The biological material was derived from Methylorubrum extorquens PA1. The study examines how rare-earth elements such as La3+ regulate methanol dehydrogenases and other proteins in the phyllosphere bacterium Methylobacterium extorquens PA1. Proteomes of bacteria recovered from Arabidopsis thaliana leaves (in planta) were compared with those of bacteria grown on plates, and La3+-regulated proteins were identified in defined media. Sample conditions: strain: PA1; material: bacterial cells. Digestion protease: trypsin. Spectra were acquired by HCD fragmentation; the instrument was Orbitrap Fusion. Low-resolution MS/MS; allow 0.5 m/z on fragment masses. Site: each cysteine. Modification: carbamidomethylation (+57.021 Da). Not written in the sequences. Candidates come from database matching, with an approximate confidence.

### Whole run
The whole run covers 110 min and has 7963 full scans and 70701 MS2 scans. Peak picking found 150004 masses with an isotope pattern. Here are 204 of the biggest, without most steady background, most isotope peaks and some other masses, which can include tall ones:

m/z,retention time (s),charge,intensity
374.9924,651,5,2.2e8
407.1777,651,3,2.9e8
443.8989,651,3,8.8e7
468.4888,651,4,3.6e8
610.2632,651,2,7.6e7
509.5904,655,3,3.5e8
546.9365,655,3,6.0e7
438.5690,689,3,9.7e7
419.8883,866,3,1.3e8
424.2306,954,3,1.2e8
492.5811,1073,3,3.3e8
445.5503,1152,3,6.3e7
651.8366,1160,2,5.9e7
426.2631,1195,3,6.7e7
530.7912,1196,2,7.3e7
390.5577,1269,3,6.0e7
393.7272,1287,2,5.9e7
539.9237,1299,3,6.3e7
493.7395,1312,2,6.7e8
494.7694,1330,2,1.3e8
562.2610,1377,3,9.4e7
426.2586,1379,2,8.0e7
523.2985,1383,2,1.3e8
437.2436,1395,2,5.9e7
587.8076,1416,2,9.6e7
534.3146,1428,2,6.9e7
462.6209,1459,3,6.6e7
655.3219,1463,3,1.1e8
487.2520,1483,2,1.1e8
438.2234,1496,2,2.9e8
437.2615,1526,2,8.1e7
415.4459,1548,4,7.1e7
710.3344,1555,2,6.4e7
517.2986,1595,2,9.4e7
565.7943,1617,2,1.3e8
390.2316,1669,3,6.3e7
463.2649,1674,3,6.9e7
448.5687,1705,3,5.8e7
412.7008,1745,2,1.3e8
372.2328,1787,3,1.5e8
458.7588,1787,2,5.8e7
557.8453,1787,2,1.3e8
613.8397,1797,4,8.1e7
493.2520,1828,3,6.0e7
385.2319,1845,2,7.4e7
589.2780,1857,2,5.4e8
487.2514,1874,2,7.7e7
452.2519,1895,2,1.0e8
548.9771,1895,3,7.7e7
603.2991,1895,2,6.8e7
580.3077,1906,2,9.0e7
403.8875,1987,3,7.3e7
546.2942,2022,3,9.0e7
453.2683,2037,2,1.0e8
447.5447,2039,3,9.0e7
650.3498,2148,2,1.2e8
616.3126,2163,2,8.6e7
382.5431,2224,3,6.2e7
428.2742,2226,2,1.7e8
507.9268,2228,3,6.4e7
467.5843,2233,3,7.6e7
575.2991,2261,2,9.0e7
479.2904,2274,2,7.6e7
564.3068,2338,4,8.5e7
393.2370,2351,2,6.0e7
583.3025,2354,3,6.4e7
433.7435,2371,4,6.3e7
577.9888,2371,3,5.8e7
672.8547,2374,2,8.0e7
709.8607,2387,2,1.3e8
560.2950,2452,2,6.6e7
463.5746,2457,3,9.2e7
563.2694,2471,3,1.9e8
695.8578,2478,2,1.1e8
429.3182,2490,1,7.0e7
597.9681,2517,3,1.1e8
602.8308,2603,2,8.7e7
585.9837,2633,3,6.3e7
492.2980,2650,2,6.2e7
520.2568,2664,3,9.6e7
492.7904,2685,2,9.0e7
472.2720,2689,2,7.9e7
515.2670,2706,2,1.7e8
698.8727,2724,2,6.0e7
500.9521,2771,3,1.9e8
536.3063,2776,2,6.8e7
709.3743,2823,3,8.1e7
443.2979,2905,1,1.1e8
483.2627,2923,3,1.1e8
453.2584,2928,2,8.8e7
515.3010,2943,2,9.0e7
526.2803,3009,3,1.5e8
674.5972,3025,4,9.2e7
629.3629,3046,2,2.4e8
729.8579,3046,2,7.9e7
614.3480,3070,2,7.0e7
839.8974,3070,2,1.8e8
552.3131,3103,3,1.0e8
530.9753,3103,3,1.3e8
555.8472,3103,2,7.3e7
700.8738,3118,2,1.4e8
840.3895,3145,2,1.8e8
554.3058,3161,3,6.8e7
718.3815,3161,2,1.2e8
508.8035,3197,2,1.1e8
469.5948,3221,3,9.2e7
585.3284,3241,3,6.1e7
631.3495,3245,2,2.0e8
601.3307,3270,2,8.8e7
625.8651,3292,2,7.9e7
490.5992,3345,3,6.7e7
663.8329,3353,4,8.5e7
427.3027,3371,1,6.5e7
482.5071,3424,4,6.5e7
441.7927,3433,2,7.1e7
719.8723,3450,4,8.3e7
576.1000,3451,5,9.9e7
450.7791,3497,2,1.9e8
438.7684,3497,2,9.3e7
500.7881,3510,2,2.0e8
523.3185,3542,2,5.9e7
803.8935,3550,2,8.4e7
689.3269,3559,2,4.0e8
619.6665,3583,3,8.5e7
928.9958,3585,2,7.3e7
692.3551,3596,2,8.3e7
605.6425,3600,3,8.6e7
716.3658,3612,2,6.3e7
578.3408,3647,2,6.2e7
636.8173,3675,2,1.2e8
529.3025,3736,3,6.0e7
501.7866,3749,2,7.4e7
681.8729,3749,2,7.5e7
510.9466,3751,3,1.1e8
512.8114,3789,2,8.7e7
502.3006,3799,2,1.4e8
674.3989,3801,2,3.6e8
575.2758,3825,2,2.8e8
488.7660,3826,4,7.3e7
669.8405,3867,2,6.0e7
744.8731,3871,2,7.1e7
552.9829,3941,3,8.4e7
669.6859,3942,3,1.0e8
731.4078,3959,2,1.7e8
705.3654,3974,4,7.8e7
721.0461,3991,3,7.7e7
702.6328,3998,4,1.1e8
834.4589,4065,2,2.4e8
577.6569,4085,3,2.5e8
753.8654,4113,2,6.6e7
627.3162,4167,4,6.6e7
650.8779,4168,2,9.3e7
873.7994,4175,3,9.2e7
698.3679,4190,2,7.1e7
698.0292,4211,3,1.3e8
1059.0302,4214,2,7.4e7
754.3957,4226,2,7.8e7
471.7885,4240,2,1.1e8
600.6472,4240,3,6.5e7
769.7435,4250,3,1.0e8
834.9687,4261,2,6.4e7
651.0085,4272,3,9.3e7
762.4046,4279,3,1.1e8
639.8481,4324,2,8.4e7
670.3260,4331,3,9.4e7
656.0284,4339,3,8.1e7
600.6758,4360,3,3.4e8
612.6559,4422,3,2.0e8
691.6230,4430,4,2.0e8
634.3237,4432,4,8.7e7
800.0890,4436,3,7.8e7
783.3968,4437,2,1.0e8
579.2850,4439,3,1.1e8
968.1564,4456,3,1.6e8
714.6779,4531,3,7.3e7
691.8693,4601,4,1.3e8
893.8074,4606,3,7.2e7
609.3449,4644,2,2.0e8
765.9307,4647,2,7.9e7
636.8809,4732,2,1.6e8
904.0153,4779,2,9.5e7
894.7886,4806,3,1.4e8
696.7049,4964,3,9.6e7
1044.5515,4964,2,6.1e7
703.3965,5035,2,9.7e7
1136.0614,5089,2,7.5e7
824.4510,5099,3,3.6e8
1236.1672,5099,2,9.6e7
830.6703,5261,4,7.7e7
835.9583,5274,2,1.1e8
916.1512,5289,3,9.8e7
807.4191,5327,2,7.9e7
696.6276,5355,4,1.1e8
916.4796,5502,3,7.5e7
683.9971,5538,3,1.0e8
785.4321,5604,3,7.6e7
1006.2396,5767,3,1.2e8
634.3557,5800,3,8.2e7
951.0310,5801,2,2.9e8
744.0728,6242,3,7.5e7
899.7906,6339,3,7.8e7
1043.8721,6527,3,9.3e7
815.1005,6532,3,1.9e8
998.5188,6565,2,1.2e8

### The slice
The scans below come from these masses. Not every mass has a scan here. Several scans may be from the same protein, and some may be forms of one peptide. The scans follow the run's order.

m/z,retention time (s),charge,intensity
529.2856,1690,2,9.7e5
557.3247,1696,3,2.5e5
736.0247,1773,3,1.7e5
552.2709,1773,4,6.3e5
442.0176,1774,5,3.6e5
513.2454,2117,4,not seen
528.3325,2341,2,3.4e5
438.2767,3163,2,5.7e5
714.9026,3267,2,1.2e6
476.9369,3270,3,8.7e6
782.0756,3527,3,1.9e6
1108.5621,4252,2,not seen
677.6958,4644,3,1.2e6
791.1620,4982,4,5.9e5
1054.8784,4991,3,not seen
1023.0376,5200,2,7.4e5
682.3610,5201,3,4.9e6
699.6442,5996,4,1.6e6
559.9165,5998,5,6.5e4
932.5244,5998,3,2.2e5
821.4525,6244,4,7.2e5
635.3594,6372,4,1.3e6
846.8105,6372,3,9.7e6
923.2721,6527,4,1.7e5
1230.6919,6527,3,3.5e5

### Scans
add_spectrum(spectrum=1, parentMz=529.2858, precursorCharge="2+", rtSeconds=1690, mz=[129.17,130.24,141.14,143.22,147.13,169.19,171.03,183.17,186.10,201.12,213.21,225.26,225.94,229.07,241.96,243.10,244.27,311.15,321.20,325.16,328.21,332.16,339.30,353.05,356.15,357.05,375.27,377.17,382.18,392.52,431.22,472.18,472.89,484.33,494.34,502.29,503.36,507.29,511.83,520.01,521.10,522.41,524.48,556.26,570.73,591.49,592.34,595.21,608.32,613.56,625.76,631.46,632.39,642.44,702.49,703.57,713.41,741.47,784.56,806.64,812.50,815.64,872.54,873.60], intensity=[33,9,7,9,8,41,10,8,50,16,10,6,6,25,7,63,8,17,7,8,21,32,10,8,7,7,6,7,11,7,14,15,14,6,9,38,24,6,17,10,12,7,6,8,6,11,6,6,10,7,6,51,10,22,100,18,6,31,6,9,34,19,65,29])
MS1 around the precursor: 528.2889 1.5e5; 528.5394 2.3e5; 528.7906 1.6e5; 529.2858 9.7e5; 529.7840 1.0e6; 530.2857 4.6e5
Interpretation: GQGLAEAVGGAK
P(correct): 99%
From: a variant or close relative of hydroxymethylpyrimidine kinase (thiD, A0A2N9AJC6, Methylorubrum extorquens)
Explained peaks: 129.17: y1-H2O, 147.13: y1, 186.10: b2, 201.12: y2-NH3, 225.26: b3-H2O, 243.10: b3, 328.21: a4, 332.16: y4, 339.30: b4-NH3, 356.15: b4, 431.22: y5, 484.33: y6-H2O, 502.29: y6, 556.26: b6, 631.46: y7, 632.39: y7 iso1, 702.49: y8, 703.57: y8 iso1, 872.54: y10, 873.60: y10 iso1

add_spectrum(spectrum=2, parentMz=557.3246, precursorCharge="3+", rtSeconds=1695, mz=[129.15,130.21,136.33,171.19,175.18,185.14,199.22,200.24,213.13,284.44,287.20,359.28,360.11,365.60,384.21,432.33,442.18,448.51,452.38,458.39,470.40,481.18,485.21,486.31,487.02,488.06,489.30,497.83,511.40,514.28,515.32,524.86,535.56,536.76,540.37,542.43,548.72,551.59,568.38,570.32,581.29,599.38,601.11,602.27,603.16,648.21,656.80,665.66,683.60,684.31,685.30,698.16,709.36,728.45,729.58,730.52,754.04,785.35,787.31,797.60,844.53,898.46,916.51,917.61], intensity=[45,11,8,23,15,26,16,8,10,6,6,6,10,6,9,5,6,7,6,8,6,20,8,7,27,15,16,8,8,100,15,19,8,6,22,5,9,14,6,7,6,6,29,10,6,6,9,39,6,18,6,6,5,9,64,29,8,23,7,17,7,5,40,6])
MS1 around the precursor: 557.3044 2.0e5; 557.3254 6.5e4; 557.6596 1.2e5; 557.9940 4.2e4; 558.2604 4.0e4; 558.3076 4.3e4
Interpretation: VLKETGAGAIKLEGGAR
P(correct): 99%
From: 3-methyl-2-oxobutanoate hydroxymethyltransferase (panB, A9W3L5, Methylorubrum extorquens)
Explained peaks: 171.19: b3²⁺, 175.18: y1, 185.14: a2, 213.13: b2, 360.11: y4, 452.38: b4-H2O, 470.40: b4, 489.30: y5, 551.59: prec-H2O³⁺, 601.11: y13²⁺, 665.66: y14²⁺, 684.31: b14²⁺, 729.58: y15²⁺, 730.52: y7

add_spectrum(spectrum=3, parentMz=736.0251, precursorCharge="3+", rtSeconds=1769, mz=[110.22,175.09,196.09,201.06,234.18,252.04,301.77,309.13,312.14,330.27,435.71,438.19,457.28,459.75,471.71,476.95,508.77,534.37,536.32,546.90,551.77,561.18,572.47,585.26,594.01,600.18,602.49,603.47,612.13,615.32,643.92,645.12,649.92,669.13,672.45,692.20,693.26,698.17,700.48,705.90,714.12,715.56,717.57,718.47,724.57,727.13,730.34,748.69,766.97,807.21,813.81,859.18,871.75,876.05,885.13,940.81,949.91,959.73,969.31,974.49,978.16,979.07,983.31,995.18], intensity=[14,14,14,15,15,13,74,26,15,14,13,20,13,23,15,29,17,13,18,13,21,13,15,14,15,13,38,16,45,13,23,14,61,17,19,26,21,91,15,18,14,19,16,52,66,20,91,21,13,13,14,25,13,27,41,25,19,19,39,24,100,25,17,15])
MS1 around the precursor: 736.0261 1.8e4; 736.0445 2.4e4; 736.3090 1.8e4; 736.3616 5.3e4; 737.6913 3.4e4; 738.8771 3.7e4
Interpretation: GGHGEGSESADHLIAADGTLRR
P(correct): 99%
From: hydroxymethylpyrimidine kinase (thiD, A0A2N9AJC6, Methylorubrum extorquens)
Explained peaks: 110.22: immonium H, 175.09: y1, 234.18: b3-H2O, 252.04: b3, 301.77: y5²⁺, 309.13: b4, 438.19: b5, 561.18: b12²⁺, 602.49: y5, 603.47: y5 iso1, 612.13: y11²⁺, 698.17: y20³⁺, 717.57: y6, 730.34: prec-H2O³⁺, 748.69: y14²⁺, 885.13: y17²⁺, 978.16: y19²⁺

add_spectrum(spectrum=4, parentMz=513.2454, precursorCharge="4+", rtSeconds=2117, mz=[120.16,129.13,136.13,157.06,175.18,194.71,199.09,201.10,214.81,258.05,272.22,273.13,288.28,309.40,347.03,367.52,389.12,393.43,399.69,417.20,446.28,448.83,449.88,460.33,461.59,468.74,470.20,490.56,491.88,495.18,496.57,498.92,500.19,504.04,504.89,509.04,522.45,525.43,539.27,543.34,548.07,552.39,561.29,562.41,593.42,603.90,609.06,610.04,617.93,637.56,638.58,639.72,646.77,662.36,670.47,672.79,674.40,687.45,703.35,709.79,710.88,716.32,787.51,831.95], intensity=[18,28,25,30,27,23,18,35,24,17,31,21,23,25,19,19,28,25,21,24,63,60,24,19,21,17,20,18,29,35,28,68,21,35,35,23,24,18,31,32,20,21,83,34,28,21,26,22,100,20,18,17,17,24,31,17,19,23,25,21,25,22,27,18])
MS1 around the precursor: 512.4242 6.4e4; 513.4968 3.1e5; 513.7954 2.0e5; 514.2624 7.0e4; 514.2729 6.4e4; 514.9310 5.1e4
Compared with scan 3, the neutral mass is about 156.10 Da lighter. Recurring here: scan 3's y1. Shifted by that mass, divided by the ion's charge: that scan's y5 to 446.28 (y4 here), y6 to 561.29 (y5 here), y14²⁺ to 670.47 (y13²⁺ here).
Interpretation: GGHGEGSESADHLIAADGTLR
P(correct): 99%
From: hydroxymethylpyrimidine kinase (thiD, A0A2N9AJC6, Methylorubrum extorquens)
Explained peaks: 157.06: y1-H2O, 175.18: y1, 288.28: y2, 399.69: b9²⁺, 446.28: y4, 495.18: b6, 509.04: prec-H2O⁴⁺, 552.39: b12-H2O²⁺, 561.29: y5, 562.41: y5 iso1, 617.93: b13²⁺, 670.47: y13²⁺, 674.40: b14²⁺, 703.35: y7, 709.79: b15²⁺

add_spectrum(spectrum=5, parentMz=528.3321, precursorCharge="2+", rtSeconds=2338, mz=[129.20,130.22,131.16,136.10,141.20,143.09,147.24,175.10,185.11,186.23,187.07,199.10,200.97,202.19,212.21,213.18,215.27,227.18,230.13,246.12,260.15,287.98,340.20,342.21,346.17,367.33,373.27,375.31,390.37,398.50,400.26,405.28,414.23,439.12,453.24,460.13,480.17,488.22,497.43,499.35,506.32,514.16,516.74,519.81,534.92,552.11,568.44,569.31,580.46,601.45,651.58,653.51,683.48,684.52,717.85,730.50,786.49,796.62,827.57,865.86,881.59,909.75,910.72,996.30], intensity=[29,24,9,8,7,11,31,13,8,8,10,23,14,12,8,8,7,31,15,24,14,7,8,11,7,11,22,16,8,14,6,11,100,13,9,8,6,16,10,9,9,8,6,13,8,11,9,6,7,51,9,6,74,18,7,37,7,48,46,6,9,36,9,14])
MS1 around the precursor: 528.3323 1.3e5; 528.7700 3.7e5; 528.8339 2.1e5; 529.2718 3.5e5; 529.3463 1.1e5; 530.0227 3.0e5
Interpretation: RLQAVDLIK
P(correct): 98%
From: 3-methyl-2-oxobutanoate hydroxymethyltransferase (panB, A9W3L5, Methylorubrum extorquens)
Explained peaks: 129.20: a1 or y1-H2O, 147.24: y1, 260.15: y2, 373.27: y3, 398.50: b3, 488.22: y4, 568.44: b5, 683.48: b6, 684.52: b6 iso1, 786.49: y7, 796.62: b7, 881.59: y8-H2O or a8, 909.75: b8, 910.72: b8 iso1

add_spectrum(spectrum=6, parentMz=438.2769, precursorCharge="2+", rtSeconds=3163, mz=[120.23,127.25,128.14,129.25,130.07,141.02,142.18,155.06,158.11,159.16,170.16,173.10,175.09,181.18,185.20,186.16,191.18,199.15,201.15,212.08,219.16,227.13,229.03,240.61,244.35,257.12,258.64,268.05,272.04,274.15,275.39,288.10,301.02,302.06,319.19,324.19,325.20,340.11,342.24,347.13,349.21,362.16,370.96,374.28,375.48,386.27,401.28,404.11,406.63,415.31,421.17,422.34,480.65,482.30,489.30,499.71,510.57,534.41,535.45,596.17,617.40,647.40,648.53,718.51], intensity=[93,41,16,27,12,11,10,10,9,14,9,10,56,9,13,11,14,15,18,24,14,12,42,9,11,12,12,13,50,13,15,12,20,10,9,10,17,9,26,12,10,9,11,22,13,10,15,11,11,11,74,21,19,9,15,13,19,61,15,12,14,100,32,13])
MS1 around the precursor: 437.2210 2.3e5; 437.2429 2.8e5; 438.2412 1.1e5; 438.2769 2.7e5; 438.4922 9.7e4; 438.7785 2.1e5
Interpretation: not identified

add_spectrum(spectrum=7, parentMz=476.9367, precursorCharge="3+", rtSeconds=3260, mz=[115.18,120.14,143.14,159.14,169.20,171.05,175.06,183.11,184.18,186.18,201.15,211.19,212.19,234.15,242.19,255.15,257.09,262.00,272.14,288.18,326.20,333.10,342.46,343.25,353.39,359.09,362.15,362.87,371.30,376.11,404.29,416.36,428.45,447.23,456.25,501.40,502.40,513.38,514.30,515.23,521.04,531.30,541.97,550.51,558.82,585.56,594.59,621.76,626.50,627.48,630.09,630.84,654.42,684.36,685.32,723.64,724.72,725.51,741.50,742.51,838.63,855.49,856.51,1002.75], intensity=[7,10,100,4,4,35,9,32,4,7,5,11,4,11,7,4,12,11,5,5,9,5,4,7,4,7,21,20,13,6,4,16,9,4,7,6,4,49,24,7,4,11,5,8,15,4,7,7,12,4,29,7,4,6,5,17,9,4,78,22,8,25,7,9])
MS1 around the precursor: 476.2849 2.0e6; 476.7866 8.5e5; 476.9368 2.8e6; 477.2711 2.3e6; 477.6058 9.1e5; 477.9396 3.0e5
Interpretation: AVAANFNPLDLKR
P(correct): 99%
From: Chaperonin GroEL (groL, A0AAX3WAC8, Methylorubrum extorquens)
Explained peaks: 120.14: immonium F, 143.14: a2, 171.05: b2, 175.06: y1, 242.19: b3, 371.30: y6²⁺, 416.36: y3, 428.45: y7²⁺, 513.38: y4-H2O, 531.30: y4, 558.82: y9²⁺, 630.09: y11²⁺, 741.50: y6, 742.51: y6 iso1, 855.49: y7, 856.51: y7 iso1

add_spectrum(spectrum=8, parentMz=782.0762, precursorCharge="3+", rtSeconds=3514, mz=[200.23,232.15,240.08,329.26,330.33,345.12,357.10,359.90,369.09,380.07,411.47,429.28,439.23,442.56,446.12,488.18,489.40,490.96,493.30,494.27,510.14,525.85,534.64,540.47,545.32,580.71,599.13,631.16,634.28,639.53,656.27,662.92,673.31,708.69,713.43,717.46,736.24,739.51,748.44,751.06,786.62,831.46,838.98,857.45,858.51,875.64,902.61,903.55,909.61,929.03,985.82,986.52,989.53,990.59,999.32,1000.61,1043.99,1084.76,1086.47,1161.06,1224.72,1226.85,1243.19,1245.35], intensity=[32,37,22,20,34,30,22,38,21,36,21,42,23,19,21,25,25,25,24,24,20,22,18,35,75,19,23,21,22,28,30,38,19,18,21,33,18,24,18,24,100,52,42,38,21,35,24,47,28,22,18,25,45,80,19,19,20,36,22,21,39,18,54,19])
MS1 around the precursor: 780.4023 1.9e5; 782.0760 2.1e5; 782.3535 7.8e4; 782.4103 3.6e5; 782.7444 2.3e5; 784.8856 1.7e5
Interpretation: KVTASDAIAQVGTISANGDAEIGR
P(correct): 99%
From: Chaperonin GroEL (groL, A0AAX3WAC8, Methylorubrum extorquens)
Explained peaks: 200.23: a2, 232.15: y2, 329.26: b3, 345.12: y3, 429.28: b9²⁺, 493.30: b10²⁺, 545.32: y5, 631.16: y13²⁺, 673.31: b7, 717.46: y7, 748.44: b16-H2O²⁺, 786.62: b8, 831.46: y8, 857.45: b9, 858.51: b9 iso1, 902.61: y9, 989.53: y10, 1000.61: b21²⁺, 1084.76: b11

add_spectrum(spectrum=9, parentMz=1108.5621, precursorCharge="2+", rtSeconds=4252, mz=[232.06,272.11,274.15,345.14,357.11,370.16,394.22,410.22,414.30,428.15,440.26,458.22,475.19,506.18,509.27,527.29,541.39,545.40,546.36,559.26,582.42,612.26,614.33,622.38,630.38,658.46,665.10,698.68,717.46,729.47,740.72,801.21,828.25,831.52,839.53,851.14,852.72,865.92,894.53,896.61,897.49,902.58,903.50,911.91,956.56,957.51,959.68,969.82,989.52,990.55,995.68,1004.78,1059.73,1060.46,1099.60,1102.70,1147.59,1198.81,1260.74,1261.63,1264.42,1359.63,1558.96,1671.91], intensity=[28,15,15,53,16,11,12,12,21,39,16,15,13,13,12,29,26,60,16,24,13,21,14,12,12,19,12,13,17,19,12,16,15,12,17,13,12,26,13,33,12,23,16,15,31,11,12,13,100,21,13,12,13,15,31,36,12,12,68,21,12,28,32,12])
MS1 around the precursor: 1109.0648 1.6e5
Against scan 8, this peptide measures about 128.10 Da lighter. Recurring here: that scan's y3, y7, y8, y9 and y10. Shifted by that mass: that scan's b8 to 658.46 (b7 here), b9 to 729.47 (b8 here), b11 to 956.56 (b10 here).
Interpretation: VTASDAIAQVGTISANGDAEIGR
P(correct): 99%
From: Chaperonin GroEL (groL, A0AAX3WAC8, Methylorubrum extorquens)
Explained peaks: 272.11: b3, 345.14: y3, 527.29: b6-H2O, 545.40: y5 or b6, 630.38: a7, 658.46: b7, 717.46: y7, 729.47: b8, 831.52: y8, 839.53: b9-H2O, 902.58: y9, 903.50: y9 iso1, 956.56: b10, 957.51: b10 iso1, 989.52: y10, 990.55: y10 iso1, 995.68: b11-H2O, 1099.60: prec-H2O²⁺, 1102.70: y11, 1260.74: y13, 1261.63: y13 iso1, 1359.63: y14, 1558.96: y16, 1671.91: b18 or y17

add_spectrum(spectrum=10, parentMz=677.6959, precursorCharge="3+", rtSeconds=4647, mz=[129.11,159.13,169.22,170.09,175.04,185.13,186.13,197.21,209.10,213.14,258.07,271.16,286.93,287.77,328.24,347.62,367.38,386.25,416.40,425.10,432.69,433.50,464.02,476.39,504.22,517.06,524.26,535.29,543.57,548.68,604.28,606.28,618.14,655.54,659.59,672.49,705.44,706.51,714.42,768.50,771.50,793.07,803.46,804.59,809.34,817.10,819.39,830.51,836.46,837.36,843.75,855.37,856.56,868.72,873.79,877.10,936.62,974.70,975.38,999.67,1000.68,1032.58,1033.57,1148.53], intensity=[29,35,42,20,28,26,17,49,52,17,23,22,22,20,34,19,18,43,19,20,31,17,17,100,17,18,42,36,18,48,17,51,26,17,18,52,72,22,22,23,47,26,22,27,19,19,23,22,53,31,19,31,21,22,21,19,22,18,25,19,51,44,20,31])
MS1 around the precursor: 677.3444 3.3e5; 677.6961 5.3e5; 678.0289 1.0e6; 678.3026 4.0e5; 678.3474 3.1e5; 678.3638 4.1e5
Interpretation: HAPGIPVVLDPVMVATSGDR
P(correct): 99%
From: hydroxymethylpyrimidine kinase (thiD, A0A2N9AJC6, Methylorubrum extorquens)
Explained peaks: 175.04: y1, 209.10: b2, 386.25: b8²⁺, 476.39: b5, 517.06: y10²⁺, 535.29: y5, 548.68: b11²⁺, 606.28: y6, 672.49: b7, 705.44: y7, 706.51: y7 iso1, 771.50: b8, 819.39: y8-NH3, 836.46: y8, 837.36: y8 iso1, 999.67: b10, 1032.58: y10, 1033.57: y10 iso1

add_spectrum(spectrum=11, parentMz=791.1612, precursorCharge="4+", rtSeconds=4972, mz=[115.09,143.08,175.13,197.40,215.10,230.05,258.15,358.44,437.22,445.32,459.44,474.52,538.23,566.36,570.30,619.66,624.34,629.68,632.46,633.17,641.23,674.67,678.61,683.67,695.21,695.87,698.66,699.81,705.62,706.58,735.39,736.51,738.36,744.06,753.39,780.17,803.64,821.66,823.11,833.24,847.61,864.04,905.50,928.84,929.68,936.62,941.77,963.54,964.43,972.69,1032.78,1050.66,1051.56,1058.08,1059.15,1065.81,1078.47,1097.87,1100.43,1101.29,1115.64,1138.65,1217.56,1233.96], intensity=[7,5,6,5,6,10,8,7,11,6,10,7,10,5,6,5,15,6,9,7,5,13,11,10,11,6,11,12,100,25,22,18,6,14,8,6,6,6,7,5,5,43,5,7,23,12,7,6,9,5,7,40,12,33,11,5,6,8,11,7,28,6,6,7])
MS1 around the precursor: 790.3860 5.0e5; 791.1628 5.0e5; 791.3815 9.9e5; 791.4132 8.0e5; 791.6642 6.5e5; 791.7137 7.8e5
Interpretation: VGKEGVITVEEAKTAETELDVVEGLQFDR
P(correct): 90%
From: Chaperonin GroEL (groL, A0AAX3WAC8, Methylorubrum extorquens)
Explained peaks: 143.08: b3²⁺, 175.13: y1, 437.22: y3, 570.30: b6, 674.67: y18³⁺, 678.61: y5, 683.67: b7, 735.39: y6, 936.62: b18²⁺, 963.54: y8, 1050.66: b20²⁺, 1100.43: b21²⁺

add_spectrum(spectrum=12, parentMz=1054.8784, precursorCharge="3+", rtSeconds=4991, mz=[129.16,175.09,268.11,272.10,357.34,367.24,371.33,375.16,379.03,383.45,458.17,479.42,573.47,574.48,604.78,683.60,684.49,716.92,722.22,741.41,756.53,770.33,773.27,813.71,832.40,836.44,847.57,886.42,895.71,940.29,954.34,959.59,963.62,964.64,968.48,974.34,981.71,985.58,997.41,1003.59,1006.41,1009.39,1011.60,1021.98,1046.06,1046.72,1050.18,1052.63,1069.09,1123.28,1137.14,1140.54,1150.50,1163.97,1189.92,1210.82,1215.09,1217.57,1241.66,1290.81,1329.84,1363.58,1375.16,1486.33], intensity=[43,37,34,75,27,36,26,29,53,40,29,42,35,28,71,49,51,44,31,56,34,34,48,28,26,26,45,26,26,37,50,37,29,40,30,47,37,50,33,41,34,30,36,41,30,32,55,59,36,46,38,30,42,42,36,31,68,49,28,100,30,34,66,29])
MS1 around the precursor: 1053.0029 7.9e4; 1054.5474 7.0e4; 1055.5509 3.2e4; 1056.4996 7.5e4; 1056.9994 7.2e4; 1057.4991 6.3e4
Interpretation: VGKEGVITVEEAKTAETELDVVEGLQFDR selected as M+1
P(correct): 35%
From: Chaperonin GroEL (groL, A0AAX3WAC8, Methylorubrum extorquens), if the peptide is right
Explained peaks: 129.16: a2, 175.09: y1, 683.60: b7, 963.62: y8, 1189.92: y21²⁺, 1290.81: y11, 1363.58: b26²⁺, 1375.16: y25²⁺

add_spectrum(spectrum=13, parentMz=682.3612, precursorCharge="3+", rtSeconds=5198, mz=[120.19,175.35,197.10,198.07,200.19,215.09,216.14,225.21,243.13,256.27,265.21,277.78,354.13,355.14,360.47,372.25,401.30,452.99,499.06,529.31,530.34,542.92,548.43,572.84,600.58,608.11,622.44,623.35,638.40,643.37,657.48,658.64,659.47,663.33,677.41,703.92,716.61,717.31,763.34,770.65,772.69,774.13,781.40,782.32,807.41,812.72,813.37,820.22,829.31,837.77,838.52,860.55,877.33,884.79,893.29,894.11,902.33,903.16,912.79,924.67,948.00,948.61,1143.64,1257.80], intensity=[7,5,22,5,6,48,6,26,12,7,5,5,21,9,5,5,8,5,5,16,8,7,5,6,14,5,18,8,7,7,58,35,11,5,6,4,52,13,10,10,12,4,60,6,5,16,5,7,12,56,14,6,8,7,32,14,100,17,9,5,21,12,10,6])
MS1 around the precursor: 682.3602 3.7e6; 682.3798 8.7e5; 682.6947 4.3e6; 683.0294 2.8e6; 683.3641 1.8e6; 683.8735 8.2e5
Interpretation: EIELEDRFENLGAQLLR
P(correct): 99%
From: Chaperonin GroEL (groL, A0AAX3WAC8, Methylorubrum extorquens)
Explained peaks: 120.19: immonium F, 215.09: a2, 225.21: b2-H2O, 243.13: b2, 265.21: y4²⁺, 354.13: b3-H2O, 372.25: b3, 401.30: y3, 529.31: y4, 600.58: y5, 638.40: b10²⁺, 657.48: y6, 716.61: y12²⁺, 770.65: y7, 781.40: y13²⁺, 837.77: y14²⁺, 902.33: y15²⁺, 1143.64: b9-H2O or y10-NH3

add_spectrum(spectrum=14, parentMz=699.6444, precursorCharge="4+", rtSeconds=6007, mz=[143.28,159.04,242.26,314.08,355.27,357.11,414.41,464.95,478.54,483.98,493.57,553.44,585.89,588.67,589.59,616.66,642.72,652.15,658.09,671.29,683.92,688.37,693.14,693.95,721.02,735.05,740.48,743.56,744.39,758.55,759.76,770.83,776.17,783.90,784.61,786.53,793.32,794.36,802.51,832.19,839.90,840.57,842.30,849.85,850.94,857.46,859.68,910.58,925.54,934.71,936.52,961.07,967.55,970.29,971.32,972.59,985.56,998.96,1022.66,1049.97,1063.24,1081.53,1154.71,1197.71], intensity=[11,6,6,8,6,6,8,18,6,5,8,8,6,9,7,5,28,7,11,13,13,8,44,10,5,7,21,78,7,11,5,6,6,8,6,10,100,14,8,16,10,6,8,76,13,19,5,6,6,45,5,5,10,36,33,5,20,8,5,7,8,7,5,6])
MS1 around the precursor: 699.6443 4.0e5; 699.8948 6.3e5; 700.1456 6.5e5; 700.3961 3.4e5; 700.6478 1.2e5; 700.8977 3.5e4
Interpretation: TALQDAASVAGLLVTTEALIAERPKEK
P(correct): 99%
From: Chaperonin GroEL (groL, A0AAX3WAC8, Methylorubrum extorquens)
Explained peaks: 414.41: b4, 464.95: b10²⁺, 642.72: y11²⁺, 671.29: b7, 693.14: y12²⁺, 740.48: b8-H2O, 743.56: y13²⁺, 758.55: b8, 786.53: y6, 793.32: y14²⁺, 849.85: y15²⁺, 857.46: y7 or b9, 910.58: b10-H2O, 934.71: y17²⁺, 967.55: b11-H2O, 970.29: y18²⁺ or b20²⁺, 985.56: b11, 1063.24: y20²⁺, 1081.53: b12-NH3, 1154.71: y10

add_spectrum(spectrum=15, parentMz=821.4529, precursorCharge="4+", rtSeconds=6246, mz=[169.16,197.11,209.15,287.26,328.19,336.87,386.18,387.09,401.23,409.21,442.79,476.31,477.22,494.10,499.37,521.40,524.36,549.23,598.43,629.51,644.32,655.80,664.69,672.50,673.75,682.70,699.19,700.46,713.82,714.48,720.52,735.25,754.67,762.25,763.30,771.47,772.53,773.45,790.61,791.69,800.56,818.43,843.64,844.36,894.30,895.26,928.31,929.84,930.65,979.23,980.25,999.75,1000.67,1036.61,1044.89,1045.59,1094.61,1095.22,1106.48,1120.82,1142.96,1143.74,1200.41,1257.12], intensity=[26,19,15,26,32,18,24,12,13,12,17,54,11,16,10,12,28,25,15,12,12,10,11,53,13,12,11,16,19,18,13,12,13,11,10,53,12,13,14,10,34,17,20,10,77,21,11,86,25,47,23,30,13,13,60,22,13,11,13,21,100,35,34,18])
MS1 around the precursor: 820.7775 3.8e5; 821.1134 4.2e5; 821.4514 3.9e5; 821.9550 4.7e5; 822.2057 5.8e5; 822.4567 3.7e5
Compared with scan 10, the neutral mass is about 1251.72 Da heavier. The peaks in common include that scan's b2, b5, b7, b8 and b10. Moved by the same mass, divided by the ion's charge: that scan's y10²⁺ to 1142.96 (y21²⁺ here).
Interpretation: HAPGIPVVLDPVMVATSGDRLISQEAVEILR
P(correct): 99%
From: hydroxymethylpyrimidine kinase (thiD, A0A2N9AJC6, Methylorubrum extorquens)
Explained peaks: 209.15: b2, 287.26: b6²⁺, 336.87: b7²⁺, 401.23: y3, 442.79: b9²⁺, 476.31: b5, 477.22: b5 iso1, 549.23: b11²⁺, 598.43: b12²⁺, 629.51: y5, 672.50: b7, 700.46: y6, 771.47: b8, 772.53: b8 iso1, 790.61: b16-H2O²⁺, 894.30: y16²⁺, 929.84: y17²⁺, 979.23: y18²⁺, 999.75: b10, 1000.67: b10 iso1, 1044.89: y19²⁺ or y9, 1142.96: y21²⁺, 1200.41: y22²⁺, 1257.12: y23²⁺

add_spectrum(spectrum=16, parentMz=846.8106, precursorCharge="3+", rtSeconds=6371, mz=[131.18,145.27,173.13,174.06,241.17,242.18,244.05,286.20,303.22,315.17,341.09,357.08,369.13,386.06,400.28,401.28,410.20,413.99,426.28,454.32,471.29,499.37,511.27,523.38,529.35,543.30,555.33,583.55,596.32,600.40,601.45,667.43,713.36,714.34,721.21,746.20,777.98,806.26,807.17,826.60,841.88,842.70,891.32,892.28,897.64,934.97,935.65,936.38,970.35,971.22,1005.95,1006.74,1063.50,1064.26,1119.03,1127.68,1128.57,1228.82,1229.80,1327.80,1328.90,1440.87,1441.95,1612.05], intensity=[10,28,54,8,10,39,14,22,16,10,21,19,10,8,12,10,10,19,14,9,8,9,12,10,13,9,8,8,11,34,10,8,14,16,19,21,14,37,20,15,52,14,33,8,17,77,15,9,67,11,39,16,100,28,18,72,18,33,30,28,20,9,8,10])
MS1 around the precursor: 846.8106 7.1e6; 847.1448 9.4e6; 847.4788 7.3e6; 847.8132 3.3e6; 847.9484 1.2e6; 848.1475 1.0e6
Compared with scan 14, the neutral mass is about 257.14 Da lighter. Moved by the same mass, divided by the ion's charge: scan 14's y6 to 529.35 (y4 here), y10 to 897.64 (y8 here), y15²⁺ to 721.21 (y13²⁺ here), y17²⁺ to 806.26 (y15²⁺ here), y20²⁺ to 934.97 (y18²⁺ here).
Interpretation: TALQDAASVAGLLVTTEALIAERPK
P(correct): 99%
From: Chaperonin GroEL (groL, A0AAX3WAC8, Methylorubrum extorquens)
Explained peaks: 173.13: b2, 244.05: y2, 286.20: b3, 400.28: y3, 413.99: y7²⁺, 511.27: b5-H2O or y4-H2O, 529.35: y4, 600.40: y5, 601.45: y5 iso1, 713.36: y6, 721.21: y13²⁺, 806.26: y15²⁺, 826.60: y7, 841.88: y16²⁺, 891.32: y17²⁺, 897.64: y8, 934.97: y18²⁺, 970.35: y19²⁺ or b20²⁺, 1005.95: y20²⁺ or b21²⁺, 1063.50: y21²⁺, 1127.68: y10, 1128.57: y10 iso1, 1228.82: y11, 1229.80: y11 iso1, 1327.80: y12, 1328.90: y12 iso1, 1440.87: y13, 1441.95: y13 iso1

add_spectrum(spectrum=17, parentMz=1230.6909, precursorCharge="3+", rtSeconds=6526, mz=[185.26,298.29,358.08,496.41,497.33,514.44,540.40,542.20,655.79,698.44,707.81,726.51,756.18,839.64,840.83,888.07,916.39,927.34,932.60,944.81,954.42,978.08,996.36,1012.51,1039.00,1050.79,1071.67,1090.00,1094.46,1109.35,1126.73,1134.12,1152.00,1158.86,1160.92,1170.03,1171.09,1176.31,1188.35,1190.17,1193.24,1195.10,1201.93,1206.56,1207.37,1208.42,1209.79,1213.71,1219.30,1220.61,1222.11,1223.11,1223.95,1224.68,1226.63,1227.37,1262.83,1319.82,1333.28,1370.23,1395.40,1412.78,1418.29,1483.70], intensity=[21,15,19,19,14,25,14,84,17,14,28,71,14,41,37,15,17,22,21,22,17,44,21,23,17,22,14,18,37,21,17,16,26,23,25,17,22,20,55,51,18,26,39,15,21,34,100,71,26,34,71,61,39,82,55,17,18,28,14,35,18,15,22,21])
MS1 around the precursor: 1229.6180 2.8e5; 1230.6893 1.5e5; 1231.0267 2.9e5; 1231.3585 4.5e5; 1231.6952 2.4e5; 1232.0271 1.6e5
Interpretation: AILEDIAILTNGQTISEDLGIKLENVSLPLLGQAK
P(correct): 90%
From: Chaperonin GroEL (groL, A0AAX3WAC8, Methylorubrum extorquens)
Explained peaks: 185.26: b2, 298.29: b3, 514.44: a5, 542.20: b5, 698.44: a7, 726.51: y7 or b7, 839.64: y8, 888.07: y17-H2O²⁺, 1160.92: y22-H2O²⁺, 1170.03: y22²⁺, 1207.37: y34³⁺, 1224.68: b12, 1333.28: b25²⁺, 1370.23: y26²⁺

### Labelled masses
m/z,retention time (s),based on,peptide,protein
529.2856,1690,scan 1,GQGLAEAVGGAK,a variant or close relative of thiD
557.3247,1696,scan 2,VLKETGAGAIKLEGGAR,panB
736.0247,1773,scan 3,GGHGEGSESADHLIAADGTLRR,thiD
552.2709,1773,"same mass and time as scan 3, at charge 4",GGHGEGSESADHLIAADGTLRR,thiD
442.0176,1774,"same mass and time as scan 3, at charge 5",GGHGEGSESADHLIAADGTLRR,thiD
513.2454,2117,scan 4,GGHGEGSESADHLIAADGTLR,thiD
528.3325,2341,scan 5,RLQAVDLIK,panB
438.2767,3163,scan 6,unassigned,-
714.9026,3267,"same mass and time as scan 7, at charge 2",AVAANFNPLDLKR,groL
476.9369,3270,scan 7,AVAANFNPLDLKR,groL
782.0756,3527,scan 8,KVTASDAIAQVGTISANGDAEIGR,groL
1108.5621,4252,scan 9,VTASDAIAQVGTISANGDAEIGR,groL
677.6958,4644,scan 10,HAPGIPVVLDPVMVATSGDR,thiD
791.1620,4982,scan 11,VGKEGVITVEEAKTAETELDVVEGLQFDR,groL
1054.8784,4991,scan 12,VGKEGVITVEEAKTAETELDVVEGLQFDR selected as M+1 (only a guess),"groL, if the peptide is right"
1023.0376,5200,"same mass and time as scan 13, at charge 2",EIELEDRFENLGAQLLR,groL
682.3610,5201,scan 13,EIELEDRFENLGAQLLR,groL
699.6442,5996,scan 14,TALQDAASVAGLLVTTEALIAERPKEK,groL
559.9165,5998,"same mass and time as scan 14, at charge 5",TALQDAASVAGLLVTTEALIAERPKEK,groL
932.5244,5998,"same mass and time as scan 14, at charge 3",TALQDAASVAGLLVTTEALIAERPKEK,groL
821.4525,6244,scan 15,HAPGIPVVLDPVMVATSGDRLISQEAVEILR,thiD
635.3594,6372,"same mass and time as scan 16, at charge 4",TALQDAASVAGLLVTTEALIAERPK,groL
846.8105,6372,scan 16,TALQDAASVAGLLVTTEALIAERPK,groL
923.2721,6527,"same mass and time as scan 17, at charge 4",AILEDIAILTNGQTISEDLGIKLENVSLPLLGQAK,groL
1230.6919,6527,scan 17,AILEDIAILTNGQTISEDLGIKLENVSLPLLGQAK,groL

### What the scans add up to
- Scans 1, 3, 4, 10 and 15: 5 peptides of hydroxymethylpyrimidine kinase (thiD, A0A2N9AJC6, Methylorubrum extorquens) or of its close relatives.
- Scans 2 and 5: 2 peptides of 3-methyl-2-oxobutanoate hydroxymethyltransferase (panB, A9W3L5, Methylorubrum extorquens). These scans cover residues 9-17 and 109-125 of its 274 residues.
- Scans 7, 8, 9, 11, 13, 14, 16 and 17: 8 peptides of Chaperonin GroEL (groL, A0AAX3WAC8, Methylorubrum extorquens). These scans cover residues 59-75, 106-118, 137-160, 169-197, 287-321 and 503-529 of its 540 residues. Scan 12 may belong here too.